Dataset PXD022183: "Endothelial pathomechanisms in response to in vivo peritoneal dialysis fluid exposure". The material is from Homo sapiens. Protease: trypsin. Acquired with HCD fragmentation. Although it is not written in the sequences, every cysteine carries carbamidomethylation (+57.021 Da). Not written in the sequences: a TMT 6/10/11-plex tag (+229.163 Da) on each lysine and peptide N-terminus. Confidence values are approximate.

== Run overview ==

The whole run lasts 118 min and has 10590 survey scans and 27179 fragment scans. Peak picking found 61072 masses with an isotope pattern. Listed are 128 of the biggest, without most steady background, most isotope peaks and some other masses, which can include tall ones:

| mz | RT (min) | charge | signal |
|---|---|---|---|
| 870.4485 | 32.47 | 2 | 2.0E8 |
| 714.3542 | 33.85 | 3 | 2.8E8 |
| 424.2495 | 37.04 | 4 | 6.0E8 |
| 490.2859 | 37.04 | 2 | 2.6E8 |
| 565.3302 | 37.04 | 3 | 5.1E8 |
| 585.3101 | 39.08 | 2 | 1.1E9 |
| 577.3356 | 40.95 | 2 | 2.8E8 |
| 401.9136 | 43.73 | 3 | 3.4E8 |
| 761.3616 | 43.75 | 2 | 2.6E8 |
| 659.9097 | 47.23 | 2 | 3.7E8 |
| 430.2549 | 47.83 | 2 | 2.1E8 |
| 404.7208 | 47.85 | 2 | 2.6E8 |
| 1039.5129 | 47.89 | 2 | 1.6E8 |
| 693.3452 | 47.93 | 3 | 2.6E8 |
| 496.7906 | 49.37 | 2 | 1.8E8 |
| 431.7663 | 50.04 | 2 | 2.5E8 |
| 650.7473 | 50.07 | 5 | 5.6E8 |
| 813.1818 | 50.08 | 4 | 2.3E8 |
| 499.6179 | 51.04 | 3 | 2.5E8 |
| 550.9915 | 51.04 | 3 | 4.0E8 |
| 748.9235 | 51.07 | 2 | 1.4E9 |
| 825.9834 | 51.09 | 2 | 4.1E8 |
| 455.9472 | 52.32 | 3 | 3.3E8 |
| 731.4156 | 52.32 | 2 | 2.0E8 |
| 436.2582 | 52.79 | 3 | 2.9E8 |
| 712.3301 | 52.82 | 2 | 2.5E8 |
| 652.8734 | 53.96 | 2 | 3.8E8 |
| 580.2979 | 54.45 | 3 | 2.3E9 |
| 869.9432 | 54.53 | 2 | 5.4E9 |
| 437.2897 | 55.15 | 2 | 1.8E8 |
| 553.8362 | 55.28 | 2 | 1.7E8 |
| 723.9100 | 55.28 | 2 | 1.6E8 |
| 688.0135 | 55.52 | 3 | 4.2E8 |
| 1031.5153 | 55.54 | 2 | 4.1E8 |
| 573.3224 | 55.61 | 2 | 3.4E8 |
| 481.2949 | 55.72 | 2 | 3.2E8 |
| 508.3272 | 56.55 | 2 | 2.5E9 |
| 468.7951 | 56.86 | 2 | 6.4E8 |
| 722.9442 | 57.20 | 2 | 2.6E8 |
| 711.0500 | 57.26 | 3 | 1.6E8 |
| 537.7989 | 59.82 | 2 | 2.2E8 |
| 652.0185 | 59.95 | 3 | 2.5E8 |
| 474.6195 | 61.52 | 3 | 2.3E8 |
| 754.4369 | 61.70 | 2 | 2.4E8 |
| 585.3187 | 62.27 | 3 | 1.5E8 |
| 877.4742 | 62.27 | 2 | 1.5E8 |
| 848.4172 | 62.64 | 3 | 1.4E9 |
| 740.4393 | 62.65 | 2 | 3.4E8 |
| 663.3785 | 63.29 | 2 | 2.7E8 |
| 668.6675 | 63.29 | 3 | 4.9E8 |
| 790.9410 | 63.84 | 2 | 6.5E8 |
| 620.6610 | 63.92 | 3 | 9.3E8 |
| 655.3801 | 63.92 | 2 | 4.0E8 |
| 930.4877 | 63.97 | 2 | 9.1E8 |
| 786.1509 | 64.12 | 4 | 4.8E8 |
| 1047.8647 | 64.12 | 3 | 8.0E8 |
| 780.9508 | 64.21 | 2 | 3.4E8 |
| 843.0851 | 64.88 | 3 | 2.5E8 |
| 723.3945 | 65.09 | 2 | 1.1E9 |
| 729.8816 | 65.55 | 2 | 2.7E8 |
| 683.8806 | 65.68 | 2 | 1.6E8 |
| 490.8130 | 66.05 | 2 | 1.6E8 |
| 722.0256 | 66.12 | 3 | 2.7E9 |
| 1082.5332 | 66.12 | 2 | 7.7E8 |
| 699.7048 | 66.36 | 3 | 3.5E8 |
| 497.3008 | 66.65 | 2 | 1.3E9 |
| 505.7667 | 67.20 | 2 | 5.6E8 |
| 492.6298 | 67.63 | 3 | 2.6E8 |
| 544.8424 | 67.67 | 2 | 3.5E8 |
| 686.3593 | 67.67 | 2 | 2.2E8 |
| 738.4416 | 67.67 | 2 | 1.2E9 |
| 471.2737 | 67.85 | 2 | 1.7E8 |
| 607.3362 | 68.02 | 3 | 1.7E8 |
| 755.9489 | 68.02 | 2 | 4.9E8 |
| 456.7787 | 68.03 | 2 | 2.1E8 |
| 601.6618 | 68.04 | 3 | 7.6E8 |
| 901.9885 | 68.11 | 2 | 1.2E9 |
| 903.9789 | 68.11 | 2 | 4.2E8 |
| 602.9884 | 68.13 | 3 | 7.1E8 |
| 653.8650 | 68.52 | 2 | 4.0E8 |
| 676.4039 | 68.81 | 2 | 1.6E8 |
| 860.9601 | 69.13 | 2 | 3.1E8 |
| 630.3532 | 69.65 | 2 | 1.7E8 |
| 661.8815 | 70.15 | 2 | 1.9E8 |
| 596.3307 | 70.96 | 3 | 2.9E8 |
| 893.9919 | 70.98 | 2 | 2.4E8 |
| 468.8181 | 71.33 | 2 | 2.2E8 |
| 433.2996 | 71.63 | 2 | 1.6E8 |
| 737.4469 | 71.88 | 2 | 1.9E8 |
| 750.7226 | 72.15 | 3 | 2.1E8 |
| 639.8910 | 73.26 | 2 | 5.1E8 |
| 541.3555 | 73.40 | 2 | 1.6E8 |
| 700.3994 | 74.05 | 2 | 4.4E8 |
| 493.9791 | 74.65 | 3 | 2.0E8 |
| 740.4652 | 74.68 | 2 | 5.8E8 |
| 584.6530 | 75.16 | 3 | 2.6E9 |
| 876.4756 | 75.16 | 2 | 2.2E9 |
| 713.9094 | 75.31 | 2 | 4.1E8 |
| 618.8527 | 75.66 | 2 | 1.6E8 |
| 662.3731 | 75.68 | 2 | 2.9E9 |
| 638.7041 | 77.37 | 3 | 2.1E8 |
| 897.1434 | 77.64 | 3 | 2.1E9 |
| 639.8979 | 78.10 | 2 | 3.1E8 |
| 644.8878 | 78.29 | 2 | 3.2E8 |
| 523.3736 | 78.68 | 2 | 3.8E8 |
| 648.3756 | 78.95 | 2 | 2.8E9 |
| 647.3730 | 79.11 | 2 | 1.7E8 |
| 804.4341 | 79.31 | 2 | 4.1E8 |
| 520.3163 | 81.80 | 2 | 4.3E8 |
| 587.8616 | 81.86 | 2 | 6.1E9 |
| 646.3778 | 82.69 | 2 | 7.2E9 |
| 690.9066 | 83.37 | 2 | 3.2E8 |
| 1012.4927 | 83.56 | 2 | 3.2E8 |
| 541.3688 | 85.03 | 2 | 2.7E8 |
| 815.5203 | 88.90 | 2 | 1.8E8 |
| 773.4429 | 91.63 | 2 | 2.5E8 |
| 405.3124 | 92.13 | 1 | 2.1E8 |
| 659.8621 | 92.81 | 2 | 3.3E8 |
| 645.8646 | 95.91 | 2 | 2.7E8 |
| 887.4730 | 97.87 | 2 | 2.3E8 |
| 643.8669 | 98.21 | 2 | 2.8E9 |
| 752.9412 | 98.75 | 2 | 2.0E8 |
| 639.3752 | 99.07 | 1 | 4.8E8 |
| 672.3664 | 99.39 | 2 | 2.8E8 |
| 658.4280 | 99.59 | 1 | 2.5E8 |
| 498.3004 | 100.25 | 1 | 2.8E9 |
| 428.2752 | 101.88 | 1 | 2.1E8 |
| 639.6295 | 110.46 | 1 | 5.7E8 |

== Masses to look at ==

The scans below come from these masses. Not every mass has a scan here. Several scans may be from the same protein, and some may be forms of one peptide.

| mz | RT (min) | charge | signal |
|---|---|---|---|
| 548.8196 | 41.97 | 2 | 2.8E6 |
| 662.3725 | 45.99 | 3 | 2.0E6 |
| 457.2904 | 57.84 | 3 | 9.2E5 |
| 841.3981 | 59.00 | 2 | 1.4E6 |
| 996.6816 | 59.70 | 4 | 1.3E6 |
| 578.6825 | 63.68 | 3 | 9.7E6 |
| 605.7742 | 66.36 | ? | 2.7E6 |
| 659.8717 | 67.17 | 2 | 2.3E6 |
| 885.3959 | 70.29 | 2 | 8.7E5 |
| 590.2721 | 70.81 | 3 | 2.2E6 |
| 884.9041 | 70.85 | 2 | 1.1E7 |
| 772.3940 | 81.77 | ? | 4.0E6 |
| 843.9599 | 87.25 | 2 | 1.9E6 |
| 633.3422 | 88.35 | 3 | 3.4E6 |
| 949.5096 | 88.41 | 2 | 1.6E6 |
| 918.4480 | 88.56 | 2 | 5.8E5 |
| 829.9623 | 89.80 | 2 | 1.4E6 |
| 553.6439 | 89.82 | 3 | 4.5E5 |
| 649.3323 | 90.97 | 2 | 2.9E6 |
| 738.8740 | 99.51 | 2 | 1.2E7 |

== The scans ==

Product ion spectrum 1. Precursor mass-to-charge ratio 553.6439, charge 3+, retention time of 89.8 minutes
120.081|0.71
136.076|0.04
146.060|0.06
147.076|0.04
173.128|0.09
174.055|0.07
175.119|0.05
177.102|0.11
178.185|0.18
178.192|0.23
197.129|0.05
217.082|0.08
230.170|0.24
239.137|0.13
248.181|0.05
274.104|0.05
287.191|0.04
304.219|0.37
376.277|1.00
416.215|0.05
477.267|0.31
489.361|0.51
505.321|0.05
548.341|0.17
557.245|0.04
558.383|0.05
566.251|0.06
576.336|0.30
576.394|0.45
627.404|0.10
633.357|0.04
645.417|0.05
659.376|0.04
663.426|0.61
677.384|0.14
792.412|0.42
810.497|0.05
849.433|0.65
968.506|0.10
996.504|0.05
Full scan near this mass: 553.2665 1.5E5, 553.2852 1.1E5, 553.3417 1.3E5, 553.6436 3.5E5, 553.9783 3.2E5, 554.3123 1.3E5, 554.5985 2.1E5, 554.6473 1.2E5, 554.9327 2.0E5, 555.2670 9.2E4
Peak annotations: 376.277 y1 +K | 489.361 y2 +L | 576.394 y3 +S | 663.426 y4 +S | 810.497 y5 +F | 287.191 b1 +G | 477.267 b2 +W(+3.99) | 576.336 b3 +V | 677.384 b4 +T | 792.412 b5 +D | 849.433 b6 +G | 996.504 b7 +F | 558.383 y3-H2O | 645.417 y4-H2O | 659.376 b4-H2O | 548.341 a3 | 968.506 a7 | 217.082 internal TD | 274.104 internal TDG | 120.081 immonium F | 230.170 intact tag
Interpretation: GW(+3.99)VTDGFSSLK
Estimated confidence: 90%
Alternative assignments: none in contention
From: Apolipoprotein C-III (APOC3, P02656)

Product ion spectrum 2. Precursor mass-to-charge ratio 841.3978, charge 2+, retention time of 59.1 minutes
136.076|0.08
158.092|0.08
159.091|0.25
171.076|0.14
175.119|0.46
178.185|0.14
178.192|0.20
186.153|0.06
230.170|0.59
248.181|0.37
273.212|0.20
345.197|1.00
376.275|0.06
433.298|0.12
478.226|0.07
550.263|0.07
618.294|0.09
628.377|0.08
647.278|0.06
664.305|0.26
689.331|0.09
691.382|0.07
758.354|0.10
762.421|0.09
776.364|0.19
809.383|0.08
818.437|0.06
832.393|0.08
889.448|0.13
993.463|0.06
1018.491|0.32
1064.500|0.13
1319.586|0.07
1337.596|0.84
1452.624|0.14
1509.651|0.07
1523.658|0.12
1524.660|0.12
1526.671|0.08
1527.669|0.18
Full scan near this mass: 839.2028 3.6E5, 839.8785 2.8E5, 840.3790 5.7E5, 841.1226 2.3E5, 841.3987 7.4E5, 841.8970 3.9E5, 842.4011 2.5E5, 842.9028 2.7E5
Peak annotations: 175.119 y1 +R | 478.226 y4 +SSE | 664.305 y5 +W | 993.463 y8 +SLE | 1064.500 y9 +A | 1337.596 y12 +GSE | 345.197 b1 +D | 618.294 b4 +GSE | 689.331 b5 +A | 776.364 b6 +S | 889.448 b7 +L | 1018.491 b8 +E | 158.092 y1-NH3 | 647.278 y5-NH3 | 1319.586 y12-H2O | 758.354 b6-H2O | 832.393 prec-H2O(2+) | 159.091 immonium W | 230.170 intact tag
Interpretation: DGSEASLEWSSER
Estimated confidence: 99%
Alternative assignments: none in contention
From: Laminin subunit gamma-1 (LAMC1, P11047)

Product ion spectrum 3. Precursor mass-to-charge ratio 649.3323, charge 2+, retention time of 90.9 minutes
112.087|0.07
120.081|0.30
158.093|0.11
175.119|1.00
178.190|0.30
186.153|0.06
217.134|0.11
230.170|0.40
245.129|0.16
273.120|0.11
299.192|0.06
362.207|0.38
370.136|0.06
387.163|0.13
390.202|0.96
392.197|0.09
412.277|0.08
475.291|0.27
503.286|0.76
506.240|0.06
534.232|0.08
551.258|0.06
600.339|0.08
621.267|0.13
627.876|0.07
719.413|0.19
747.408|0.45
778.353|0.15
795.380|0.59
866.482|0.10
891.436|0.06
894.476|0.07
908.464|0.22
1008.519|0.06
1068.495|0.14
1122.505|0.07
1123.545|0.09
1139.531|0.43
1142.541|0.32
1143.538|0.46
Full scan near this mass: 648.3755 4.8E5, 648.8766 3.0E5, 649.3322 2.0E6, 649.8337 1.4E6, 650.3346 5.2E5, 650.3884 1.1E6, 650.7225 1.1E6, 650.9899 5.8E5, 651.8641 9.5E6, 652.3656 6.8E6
Peak annotations: 175.119 y1 +R | 551.258 y4 +FND | 795.380 y6 +PF | 908.464 y7 +L | 390.202 b1 +C | 503.286 b2 +L | 600.339 b3 +P | 747.408 b4 +F | 894.476 b5 +F | 1008.519 b6 +N | 1123.545 b7 +D | 158.093 y1-NH3 | 273.120 y2-NH3 | 387.163 y3-NH3 | 534.232 y4-NH3 | 778.353 y6-NH3 | 891.436 y7-NH3 | 362.207 a1 | 475.291 a2 | 719.413 a4 | 866.482 a5 | 217.134 internal PF-CO | 245.129 internal PF | 392.197 internal PFF | 506.240 internal PFFN | 621.267 internal PFFND | 112.087 immonium R-NH3 | 120.081 immonium F | 230.170 intact tag
Interpretation: CLPFFNDR
Estimated confidence: 99%
Alternative assignments: none in contention
From: Laminin subunit gamma-1 (LAMC1, P11047)

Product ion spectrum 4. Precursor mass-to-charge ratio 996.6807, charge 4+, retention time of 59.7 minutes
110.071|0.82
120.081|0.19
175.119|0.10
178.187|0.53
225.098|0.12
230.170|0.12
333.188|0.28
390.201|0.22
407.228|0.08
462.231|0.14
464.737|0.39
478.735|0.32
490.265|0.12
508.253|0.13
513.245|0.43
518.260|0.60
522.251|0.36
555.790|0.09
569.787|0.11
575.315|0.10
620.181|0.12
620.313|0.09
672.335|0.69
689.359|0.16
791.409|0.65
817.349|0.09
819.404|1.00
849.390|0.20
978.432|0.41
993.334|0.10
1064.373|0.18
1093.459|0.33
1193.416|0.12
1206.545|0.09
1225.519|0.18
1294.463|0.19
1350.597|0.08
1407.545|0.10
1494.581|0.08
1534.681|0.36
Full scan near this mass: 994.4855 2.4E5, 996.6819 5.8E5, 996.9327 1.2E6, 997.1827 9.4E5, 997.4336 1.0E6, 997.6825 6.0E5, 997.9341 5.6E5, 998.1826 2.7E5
Peak annotations: 175.119 y1 +R | 333.188 y3 +TG | 462.231 y4 +E | 575.315 y5 +I | 689.359 y6 +N | 849.390 y7 +C | 978.432 y8 +E | 1093.459 y9 +D | 1206.545 y10 +I | 1350.597 y12 +GS | 1534.681 y14 +PS | 390.201 b1 +C | 518.260 b2 +Q | 672.335 b4 +PG | 819.404 b5 +F | 478.735 b6(2+) +H | 522.251 b7(2+) +S | 1225.519 b19(2+) | 817.349 b19(3+) | 513.245 b7-H2O(2+) | 569.787 b8-H2O(2+) | 620.313 b9-H2O(2+) | 490.265 a2 | 791.409 a5 | 225.098 internal HS | 620.181 internal PCSCD | 110.071 immonium H | 120.081 immonium F | 230.170 intact tag
Interpretation: CQPGFHSLTEAGCRPCSCDPSGSIDECNIETGR
Estimated confidence: 99%
Alternative assignments: none in contention
From: Laminin subunit gamma-1 (LAMC1, P11047)

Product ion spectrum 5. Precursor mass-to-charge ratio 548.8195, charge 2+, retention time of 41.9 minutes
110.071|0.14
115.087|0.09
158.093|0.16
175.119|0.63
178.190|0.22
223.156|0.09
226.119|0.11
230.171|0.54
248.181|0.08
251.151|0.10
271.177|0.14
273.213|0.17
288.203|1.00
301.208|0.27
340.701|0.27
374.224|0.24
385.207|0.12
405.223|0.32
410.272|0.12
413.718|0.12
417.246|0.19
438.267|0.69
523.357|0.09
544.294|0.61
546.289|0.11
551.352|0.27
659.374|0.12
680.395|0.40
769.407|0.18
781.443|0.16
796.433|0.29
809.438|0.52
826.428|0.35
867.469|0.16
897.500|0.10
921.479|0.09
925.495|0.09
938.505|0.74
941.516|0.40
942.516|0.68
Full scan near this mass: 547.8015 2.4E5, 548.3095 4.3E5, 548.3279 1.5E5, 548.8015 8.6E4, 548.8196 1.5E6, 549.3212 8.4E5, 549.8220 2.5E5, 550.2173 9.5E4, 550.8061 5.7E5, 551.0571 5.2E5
Peak annotations: 175.119 y1 +R | 288.203 y2 +L | 417.246 y3 +E | 546.289 y4 +E | 659.374 y5 +I | 796.433 y6 +H | 301.208 b1 +A | 438.267 b2 +H | 551.352 b3 +I | 680.395 b4 +E | 340.701 b4(2+) | 809.438 b5 +E | 405.223 b5(2+) | 158.093 y1-NH3 | 271.177 y2-NH3 | 273.213 a1 | 410.272 a2 | 523.357 a3 | 781.443 a5 | 223.156 internal HI-CO | 251.151 internal HI | 110.071 immonium H | 230.171 intact tag
Interpretation: AHIEELR
Estimated confidence: 99%
Alternative assignments: none in contention
From: Spectrin alpha chain, erythrocytic 1 (SPTA1, P02549)

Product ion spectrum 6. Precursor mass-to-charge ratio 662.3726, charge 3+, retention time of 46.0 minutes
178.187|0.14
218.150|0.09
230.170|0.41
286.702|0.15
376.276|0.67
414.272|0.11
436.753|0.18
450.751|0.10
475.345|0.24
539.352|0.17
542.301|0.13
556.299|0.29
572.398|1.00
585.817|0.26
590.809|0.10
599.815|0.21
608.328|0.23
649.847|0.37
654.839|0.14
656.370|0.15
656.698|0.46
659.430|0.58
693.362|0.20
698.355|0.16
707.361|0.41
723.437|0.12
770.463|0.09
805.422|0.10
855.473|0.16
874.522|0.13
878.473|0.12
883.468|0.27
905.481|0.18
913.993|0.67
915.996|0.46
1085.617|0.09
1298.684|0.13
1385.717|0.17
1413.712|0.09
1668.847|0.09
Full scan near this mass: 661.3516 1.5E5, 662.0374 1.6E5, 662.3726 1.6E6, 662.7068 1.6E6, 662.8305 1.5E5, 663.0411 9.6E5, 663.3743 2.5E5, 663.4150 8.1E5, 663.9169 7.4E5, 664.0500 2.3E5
Peak annotations: 376.276 y1 +K | 475.345 y2 +V | 572.398 y3 +P | 286.702 y3(2+) | 659.430 y4 +S | 874.522 y6 +SQ | 1085.617 y8 +PN | 450.751 b6(2+) | 556.299 b8(2+) +PN | 599.815 b9(2+) +S | 1413.712 b11 +QS | 707.361 b11(2+) | 805.422 b13(2+) +PV | 770.463 y5-NH3 | 539.352 b3-NH3 | 723.437 b5-NH3 | 883.468 b6-NH3 | 590.809 b9-H2O(2+) | 654.839 b10-H2O(2+) | 698.355 b11-H2O(2+) | 1385.717 a11 | 656.370 prec-H2O(3+) | 656.698 prec-NH3(3+) | 230.170 intact tag
Interpretation: GLRPSCPNSQSPVK
Estimated confidence: 99%
Alternative assignments: none in contention
From: von Willebrand factor (VWF, P04275)

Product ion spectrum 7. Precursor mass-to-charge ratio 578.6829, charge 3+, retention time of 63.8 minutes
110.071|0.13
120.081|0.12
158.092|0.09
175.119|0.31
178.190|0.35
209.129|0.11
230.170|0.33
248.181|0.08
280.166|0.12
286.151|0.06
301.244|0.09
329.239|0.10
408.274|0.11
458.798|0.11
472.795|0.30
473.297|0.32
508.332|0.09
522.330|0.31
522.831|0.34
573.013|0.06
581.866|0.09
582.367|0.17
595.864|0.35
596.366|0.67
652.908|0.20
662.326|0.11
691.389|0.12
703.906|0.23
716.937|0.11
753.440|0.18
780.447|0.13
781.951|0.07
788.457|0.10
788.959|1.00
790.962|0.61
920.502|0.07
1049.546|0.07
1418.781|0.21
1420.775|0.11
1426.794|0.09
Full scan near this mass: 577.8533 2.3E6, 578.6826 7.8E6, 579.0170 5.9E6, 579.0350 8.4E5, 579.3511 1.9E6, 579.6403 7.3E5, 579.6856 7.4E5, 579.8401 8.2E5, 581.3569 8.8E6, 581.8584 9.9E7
Peak annotations: 175.119 y1 +R | 691.389 y5 | 329.239 b1 +V | 408.274 b3(2+) +KE | 472.795 b4(2+) +E | 522.330 b5(2+) +V | 595.864 b6(2+) +F | 158.092 y1-NH3 | 286.151 y2-NH3 | 301.244 a1 | 573.013 prec-NH3(3+) | 120.081 immonium F | 230.170 intact tag | 473.297 b4(2+) iso1 | 522.831 b5(2+) iso1
Interpretation: VKEEVFIQQR
Estimated confidence: 99%
Alternative assignments: none in contention
From: von Willebrand factor (VWF, P04275)

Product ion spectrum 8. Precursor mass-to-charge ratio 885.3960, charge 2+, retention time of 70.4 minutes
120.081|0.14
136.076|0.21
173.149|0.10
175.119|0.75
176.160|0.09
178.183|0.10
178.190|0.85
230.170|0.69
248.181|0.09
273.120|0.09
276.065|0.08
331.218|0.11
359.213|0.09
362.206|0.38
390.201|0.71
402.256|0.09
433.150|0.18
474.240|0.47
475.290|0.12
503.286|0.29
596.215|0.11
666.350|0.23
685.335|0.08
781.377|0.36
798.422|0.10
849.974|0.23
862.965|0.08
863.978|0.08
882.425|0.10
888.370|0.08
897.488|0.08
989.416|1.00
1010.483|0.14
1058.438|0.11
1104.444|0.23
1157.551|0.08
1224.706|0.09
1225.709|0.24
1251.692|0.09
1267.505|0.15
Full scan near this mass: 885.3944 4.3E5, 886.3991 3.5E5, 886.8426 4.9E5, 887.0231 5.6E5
Peak annotations: 175.119 y1 +R | 888.370 y7 | 989.416 y8 +T | 1104.444 y9 +N(+0.98) | 1267.505 y10 +Y | 390.201 b1 +C | 503.286 b2 +I | 666.350 b3 +Y | 781.377 b4 +N(+0.98) | 882.425 b5 +T | 1010.483 b7 +AG | 1157.551 b8 +F | 273.120 y2-NH3 | 433.150 y3-NH3 | 596.215 y4-NH3 | 362.206 a1 | 475.290 a2 | 276.065 internal CD | 120.081 immonium F | 136.076 immonium Y | 230.170 intact tag
Interpretation: CIYN(+0.98)TAGFYCDR
Estimated confidence: 99%
Alternative assignments: none in contention
From: Laminin subunit gamma-1 (LAMC1, P11047)

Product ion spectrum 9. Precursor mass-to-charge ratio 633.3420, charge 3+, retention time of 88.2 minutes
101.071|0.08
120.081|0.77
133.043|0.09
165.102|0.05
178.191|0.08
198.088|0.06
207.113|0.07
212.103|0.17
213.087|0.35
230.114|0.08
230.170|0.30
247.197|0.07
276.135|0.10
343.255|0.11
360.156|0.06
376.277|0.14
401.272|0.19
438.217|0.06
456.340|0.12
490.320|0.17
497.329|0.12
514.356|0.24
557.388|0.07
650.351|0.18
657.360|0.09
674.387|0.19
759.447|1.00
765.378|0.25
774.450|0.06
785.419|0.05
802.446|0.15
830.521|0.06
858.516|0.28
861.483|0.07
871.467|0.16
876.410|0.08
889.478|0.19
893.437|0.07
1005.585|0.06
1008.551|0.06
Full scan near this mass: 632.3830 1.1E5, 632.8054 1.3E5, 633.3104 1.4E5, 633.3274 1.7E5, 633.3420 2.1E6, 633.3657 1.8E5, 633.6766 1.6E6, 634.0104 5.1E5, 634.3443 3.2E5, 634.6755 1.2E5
Peak annotations: 376.277 y1 +K | 490.320 y2 +N | 650.351 y3 +C | 765.378 y4 +D | 893.437 y5 +Q | 343.255 b1 +I | 456.340 b2 +L | 557.388 b3 +T | 759.447 b5 +SD | 858.516 b6 +V | 1005.585 b7 +F | 876.410 y5-NH3 | 438.217 y5-H2O(2+) | 830.521 a6 | 276.135 internal FQ | 101.071 immonium Q | 120.081 immonium F | 133.043 immonium C(cam) | 230.170 intact tag
Interpretation: ILTSDVFQDCNK
Estimated confidence: 99%
Alternative assignments: none in contention
From: von Willebrand factor (VWF, P04275)

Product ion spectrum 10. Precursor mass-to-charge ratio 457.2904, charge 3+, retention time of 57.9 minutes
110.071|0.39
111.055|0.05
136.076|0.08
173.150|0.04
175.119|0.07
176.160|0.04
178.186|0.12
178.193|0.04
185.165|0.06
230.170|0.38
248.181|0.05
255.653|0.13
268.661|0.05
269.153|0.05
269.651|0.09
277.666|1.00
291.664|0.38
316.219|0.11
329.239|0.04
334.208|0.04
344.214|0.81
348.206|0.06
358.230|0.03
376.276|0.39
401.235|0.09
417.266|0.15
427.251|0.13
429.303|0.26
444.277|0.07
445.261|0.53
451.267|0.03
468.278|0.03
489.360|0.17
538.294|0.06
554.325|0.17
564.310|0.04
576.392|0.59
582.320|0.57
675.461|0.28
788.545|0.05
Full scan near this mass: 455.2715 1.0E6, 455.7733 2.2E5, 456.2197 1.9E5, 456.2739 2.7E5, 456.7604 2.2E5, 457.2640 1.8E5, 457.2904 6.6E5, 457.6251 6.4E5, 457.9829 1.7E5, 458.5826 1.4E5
Peak annotations: 376.276 y1 +K | 489.360 y2 +L | 576.392 y3 +S | 675.461 y4 +V | 788.545 y5 +L | 344.214 b1 +N | 445.261 b2 +T | 582.320 b3 +H | 291.664 b3(2+) | 348.206 b4(2+) +L | 427.251 b2-H2O | 564.310 b3-H2O | 316.219 a1 | 417.266 a2 | 554.325 a3 | 451.267 internal THLV | 110.071 immonium H | 230.170 intact tag
Interpretation: NTHLVSLK
Estimated confidence: 99%
Alternative assignments: none in contention
From: 2-oxoglutarate dehydrogenase-like, mitochondrial (OGDHL, Q9ULD0)

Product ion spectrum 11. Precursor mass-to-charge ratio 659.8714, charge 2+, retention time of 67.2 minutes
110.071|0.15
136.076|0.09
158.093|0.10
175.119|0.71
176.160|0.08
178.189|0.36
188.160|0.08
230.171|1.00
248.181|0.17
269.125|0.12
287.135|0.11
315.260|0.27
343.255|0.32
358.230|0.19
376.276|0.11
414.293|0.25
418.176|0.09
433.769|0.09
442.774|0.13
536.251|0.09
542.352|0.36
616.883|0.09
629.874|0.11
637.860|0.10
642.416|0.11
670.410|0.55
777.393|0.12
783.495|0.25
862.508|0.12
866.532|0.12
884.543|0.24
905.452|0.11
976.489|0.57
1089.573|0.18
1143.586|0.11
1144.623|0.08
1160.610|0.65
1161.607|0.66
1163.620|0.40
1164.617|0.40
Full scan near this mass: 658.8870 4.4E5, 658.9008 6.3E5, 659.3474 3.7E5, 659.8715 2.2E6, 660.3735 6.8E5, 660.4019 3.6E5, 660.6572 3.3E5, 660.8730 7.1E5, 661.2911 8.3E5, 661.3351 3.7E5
Peak annotations: 175.119 y1 +R | 536.251 y4 +TME | 777.393 y6 +QL | 905.452 y7 +Q | 976.489 y8 +A | 343.255 b1 +L | 414.293 b2 +A | 542.352 b3 +Q | 670.410 b4 +Q | 783.495 b5 +L | 884.543 b6 +T | 1144.623 b8 +ME | 158.093 y1-NH3 | 287.135 y2-NH3 | 418.176 y3-NH3 | 866.532 b6-H2O | 315.260 a1 | 642.416 a4 | 230.171 intact tag
Interpretation: LAQQLTMER
Estimated confidence: 99%
Alternative assignments: none in contention
From: Protein NOXP20 (FAM114A1, Q8IWE2)

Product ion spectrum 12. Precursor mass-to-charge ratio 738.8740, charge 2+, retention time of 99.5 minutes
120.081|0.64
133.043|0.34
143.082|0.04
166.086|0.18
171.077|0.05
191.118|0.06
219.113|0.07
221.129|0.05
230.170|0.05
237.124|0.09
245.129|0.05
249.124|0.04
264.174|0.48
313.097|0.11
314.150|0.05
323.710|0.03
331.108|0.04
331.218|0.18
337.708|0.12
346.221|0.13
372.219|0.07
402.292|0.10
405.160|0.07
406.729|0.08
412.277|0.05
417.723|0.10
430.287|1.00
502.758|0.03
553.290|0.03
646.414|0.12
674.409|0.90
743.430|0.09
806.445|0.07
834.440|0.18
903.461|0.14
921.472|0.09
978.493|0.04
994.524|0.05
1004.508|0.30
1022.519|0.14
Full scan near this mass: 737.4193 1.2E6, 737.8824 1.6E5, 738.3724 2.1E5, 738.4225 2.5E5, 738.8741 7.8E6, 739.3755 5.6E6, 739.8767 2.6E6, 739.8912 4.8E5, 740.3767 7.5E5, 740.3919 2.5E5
Peak annotations: 166.086 y1 +F | 237.124 y2 +A | 331.218 b1 +T | 430.287 b2 +V | 674.409 b4 +PF | 834.440 b5 +C | 921.472 b6 +S | 1022.519 b7 +T | 219.113 y2-H2O | 412.277 b2-H2O | 903.461 b6-H2O | 1004.508 b7-H2O | 402.292 a2 | 646.414 a4 | 806.445 a5 | 994.524 a7 | 143.082 internal AA | 221.129 internal TF-CO | 245.129 internal PF | 249.124 internal TF | 405.160 internal PFC | 120.081 immonium F | 133.043 immonium C(cam) | 230.170 intact tag
Interpretation: TVPFCSTFAAF
Estimated confidence: 99%
Alternative assignments: none in contention
From: Transketolase (TKT, P29401)

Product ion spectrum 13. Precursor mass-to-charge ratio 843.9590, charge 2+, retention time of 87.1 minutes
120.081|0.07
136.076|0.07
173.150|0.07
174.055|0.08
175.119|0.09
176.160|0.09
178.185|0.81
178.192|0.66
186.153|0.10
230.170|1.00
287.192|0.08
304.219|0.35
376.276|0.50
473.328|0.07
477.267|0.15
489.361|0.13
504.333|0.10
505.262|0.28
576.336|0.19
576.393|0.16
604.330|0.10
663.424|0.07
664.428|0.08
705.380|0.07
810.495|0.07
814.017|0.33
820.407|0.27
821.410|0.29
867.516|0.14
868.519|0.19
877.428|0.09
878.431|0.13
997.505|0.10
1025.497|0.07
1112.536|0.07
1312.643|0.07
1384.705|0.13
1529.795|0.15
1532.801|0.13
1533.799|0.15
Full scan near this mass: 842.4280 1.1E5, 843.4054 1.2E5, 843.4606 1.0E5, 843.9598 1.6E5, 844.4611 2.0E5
Compared with scan 1, this peptide measures about 27.99 Da heavier. Recurring here: scan 1's b1, y1, y2, y3, y4 and y5. Moved by the same mass: that scan's b2 to 505.262, b3 to 604.330, b4 to 705.380, b5 to 820.407, b6 to 877.428.
Peak annotations: 376.276 y1 +K | 489.361 y2 +L | 576.393 y3 +S | 663.424 y4 +S | 810.495 y5 +F | 867.516 y6 +G | 287.192 b1 +G | 505.262 b2 +W(+31.99) | 604.330 b3 +V | 705.380 b4 +T | 820.407 b5 +D | 877.428 b6 +G | 477.267 a2 | 576.336 a3 | 120.081 immonium F | 230.170 intact tag | 821.410 b5 iso1
Interpretation: GW(+31.99)VTDGFSSLK
Estimated confidence: 90%
Alternative assignments: none in contention
From: Apolipoprotein C-III (APOC3, P02656)

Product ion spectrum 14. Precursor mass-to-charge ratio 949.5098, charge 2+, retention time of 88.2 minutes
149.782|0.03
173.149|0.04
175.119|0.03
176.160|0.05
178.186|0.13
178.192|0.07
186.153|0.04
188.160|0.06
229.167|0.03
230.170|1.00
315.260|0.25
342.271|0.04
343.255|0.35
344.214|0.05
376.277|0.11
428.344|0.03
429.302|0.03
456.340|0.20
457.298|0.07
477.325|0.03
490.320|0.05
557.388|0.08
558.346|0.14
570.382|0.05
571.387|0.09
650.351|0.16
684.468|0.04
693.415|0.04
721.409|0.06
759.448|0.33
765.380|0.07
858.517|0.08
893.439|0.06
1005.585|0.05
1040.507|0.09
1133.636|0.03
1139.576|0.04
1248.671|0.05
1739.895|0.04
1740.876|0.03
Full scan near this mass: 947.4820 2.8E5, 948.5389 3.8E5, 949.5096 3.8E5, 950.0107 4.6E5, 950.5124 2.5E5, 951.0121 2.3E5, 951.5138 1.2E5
Same neutral mass as scan 9, in a different charge state and at about the same time. Shared peaks include that scan's b5, b6, b7, y1, y2, y3, y4 and y5.
Peak annotations: 376.277 y1 +K | 490.320 y2 +N | 650.351 y3 +C | 765.380 y4 +D | 893.439 y5 +Q | 1040.507 y6 +F | 1139.576 y7 +V | 343.255 b1 +I | 456.340 b2 +L | 557.388 b3 +T | 759.448 b5 +SD | 858.517 b6 +V | 1005.585 b7 +F | 1133.636 b8 +Q | 1248.671 b9 +D | 315.260 a1 | 428.344 a2 | 230.170 intact tag
Interpretation: ILTSDVFQDCNK
Estimated confidence: 99%
Alternative assignments: none in contention
From: von Willebrand factor (VWF, P04275)

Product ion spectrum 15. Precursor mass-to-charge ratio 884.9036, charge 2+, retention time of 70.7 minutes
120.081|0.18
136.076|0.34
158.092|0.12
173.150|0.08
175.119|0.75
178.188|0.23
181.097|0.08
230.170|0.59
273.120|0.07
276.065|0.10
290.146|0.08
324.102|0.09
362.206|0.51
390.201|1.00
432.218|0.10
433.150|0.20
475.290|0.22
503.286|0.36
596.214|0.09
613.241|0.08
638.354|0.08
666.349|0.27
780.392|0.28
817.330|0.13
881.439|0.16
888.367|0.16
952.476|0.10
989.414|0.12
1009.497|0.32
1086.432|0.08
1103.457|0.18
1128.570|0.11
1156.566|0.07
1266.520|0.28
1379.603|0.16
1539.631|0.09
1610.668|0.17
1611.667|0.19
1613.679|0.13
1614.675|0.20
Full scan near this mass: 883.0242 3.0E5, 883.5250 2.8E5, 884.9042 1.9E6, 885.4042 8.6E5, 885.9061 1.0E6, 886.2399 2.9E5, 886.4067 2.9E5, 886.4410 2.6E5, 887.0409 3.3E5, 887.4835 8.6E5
Against scan 8, this peptide measures about 0.98 Da lighter. Shared peaks include scan 8's b1, b2, b3, y1, y7 and y8. Shifted by that mass: scan 8's b4 to 780.392, b5 to 881.439, b7 to 1009.497, b8 to 1156.566, y9 to 1103.457.
Peak annotations: 175.119 y1 +R | 290.146 y2 +D | 613.241 y4 +YC | 817.330 y6 +GF | 888.367 y7 +A | 989.414 y8 +T | 1103.457 y9 +N | 1266.520 y10 +Y | 1379.603 y11 +I | 390.201 b1 +C | 503.286 b2 +I | 666.349 b3 +Y | 780.392 b4 +N | 881.439 b5 +T | 952.476 b6 +A | 1009.497 b7 +G | 1156.566 b8 +F | 158.092 y1-NH3 | 273.120 y2-NH3 | 433.150 y3-NH3 | 596.214 y4-NH3 | 1086.432 y9-NH3 | 362.206 a1 | 475.290 a2 | 638.354 a3 | 1128.570 a8 | 276.065 internal CD | 324.102 internal YC | 120.081 immonium F | 136.076 immonium Y | 230.170 intact tag
Interpretation: CIYNTAGFYCDR
Estimated confidence: 99%
Alternative assignments: none in contention
From: Laminin subunit gamma-1 (LAMC1, P11047)

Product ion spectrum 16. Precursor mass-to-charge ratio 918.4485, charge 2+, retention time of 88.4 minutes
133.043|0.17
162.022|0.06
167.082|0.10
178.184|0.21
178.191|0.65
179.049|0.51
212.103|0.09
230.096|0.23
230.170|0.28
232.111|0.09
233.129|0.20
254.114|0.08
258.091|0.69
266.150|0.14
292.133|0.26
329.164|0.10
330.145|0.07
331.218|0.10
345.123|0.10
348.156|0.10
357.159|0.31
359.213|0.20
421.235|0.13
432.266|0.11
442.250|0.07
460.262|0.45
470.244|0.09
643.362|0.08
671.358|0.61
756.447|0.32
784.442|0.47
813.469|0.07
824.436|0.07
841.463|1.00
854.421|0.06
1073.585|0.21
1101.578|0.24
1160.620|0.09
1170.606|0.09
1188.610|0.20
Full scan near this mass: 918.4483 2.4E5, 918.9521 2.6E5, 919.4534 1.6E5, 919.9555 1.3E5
Peak annotations: 179.049 y1 +C | 292.133 y2 +L | 359.213 b1 +E | 460.262 b2 +T | 671.358 b4 +PN | 784.442 b5 +L | 841.463 b6 +G | 1101.578 b8 +PY | 1188.610 b9 +S | 442.250 b2-H2O | 824.436 b6-NH3 | 1170.606 b9-H2O | 331.218 a1 | 432.266 a2 | 643.362 a4 | 756.447 a5 | 813.469 a6 | 1073.585 a8 | 1160.620 a9 | 212.103 internal PN | 230.096 internal PC-CO | 258.091 internal PC | 330.145 internal PYS-H2O | 345.123 internal SPC | 348.156 internal PYS | 357.159 internal PCV | 470.244 internal PCVL | 133.043 immonium C(cam) | 230.170 intact tag
Interpretation: ETPNLGPYSPCVLC
Estimated confidence: 99%
Alternative assignments: none in contention
From: Laminin subunit gamma-1 (LAMC1, P11047)

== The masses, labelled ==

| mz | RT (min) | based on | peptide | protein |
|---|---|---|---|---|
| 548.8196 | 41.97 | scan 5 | AHIEELR | SPTA1 |
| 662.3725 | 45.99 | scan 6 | GLRPSCPNSQSPVK | VWF |
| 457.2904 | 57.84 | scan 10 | NTHLVSLK | OGDHL |
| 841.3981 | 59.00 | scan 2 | DGSEASLEWSSER | LAMC1 |
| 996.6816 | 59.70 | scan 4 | CQPGFHSLTEAGCRPCSCDPSGSIDECNIETGR | LAMC1 |
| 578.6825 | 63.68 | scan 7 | VKEEVFIQQR | VWF |
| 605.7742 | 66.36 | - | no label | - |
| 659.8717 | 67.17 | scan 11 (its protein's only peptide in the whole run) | LAQQLTMER | FAM114A1 (rests on one peptide) |
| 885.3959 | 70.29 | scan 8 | CIYN(+0.98)TAGFYCDR | LAMC1 |
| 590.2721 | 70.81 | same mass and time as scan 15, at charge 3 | CIYNTAGFYCDR | LAMC1 |
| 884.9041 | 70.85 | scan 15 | CIYNTAGFYCDR | LAMC1 |
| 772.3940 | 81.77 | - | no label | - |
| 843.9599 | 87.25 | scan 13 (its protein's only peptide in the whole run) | GW(+31.99)VTDGFSSLK | APOC3 (rests on one peptide) |
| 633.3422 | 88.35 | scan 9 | ILTSDVFQDCNK | VWF |
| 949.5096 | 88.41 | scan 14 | ILTSDVFQDCNK | VWF |
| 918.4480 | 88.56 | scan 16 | ETPNLGPYSPCVLC | LAMC1 |
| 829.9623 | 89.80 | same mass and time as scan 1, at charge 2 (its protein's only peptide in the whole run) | GW(+3.99)VTDGFSSLK | APOC3 (rests on one peptide) |
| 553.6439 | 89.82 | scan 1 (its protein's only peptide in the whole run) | GW(+3.99)VTDGFSSLK | APOC3 (rests on one peptide) |
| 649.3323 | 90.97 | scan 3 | CLPFFNDR | LAMC1 |
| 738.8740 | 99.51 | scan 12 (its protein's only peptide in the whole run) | TVPFCSTFAAF | TKT (rests on one peptide) |

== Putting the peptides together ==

- Scans 2, 3, 4, 8, 15 and 16: 5 peptides of Laminin subunit gamma-1 (LAMC1, P11047). These scans cover residues 319-326, 430-462, 532-544, 711-724 and 852-863 of its 1609 residues.
- Scans 6, 7, 9 and 14: 3 peptides of von Willebrand factor (VWF, P04275). These scans cover residues 1062-1073, 1922-1935 and 2536-2545 of its 2813 residues.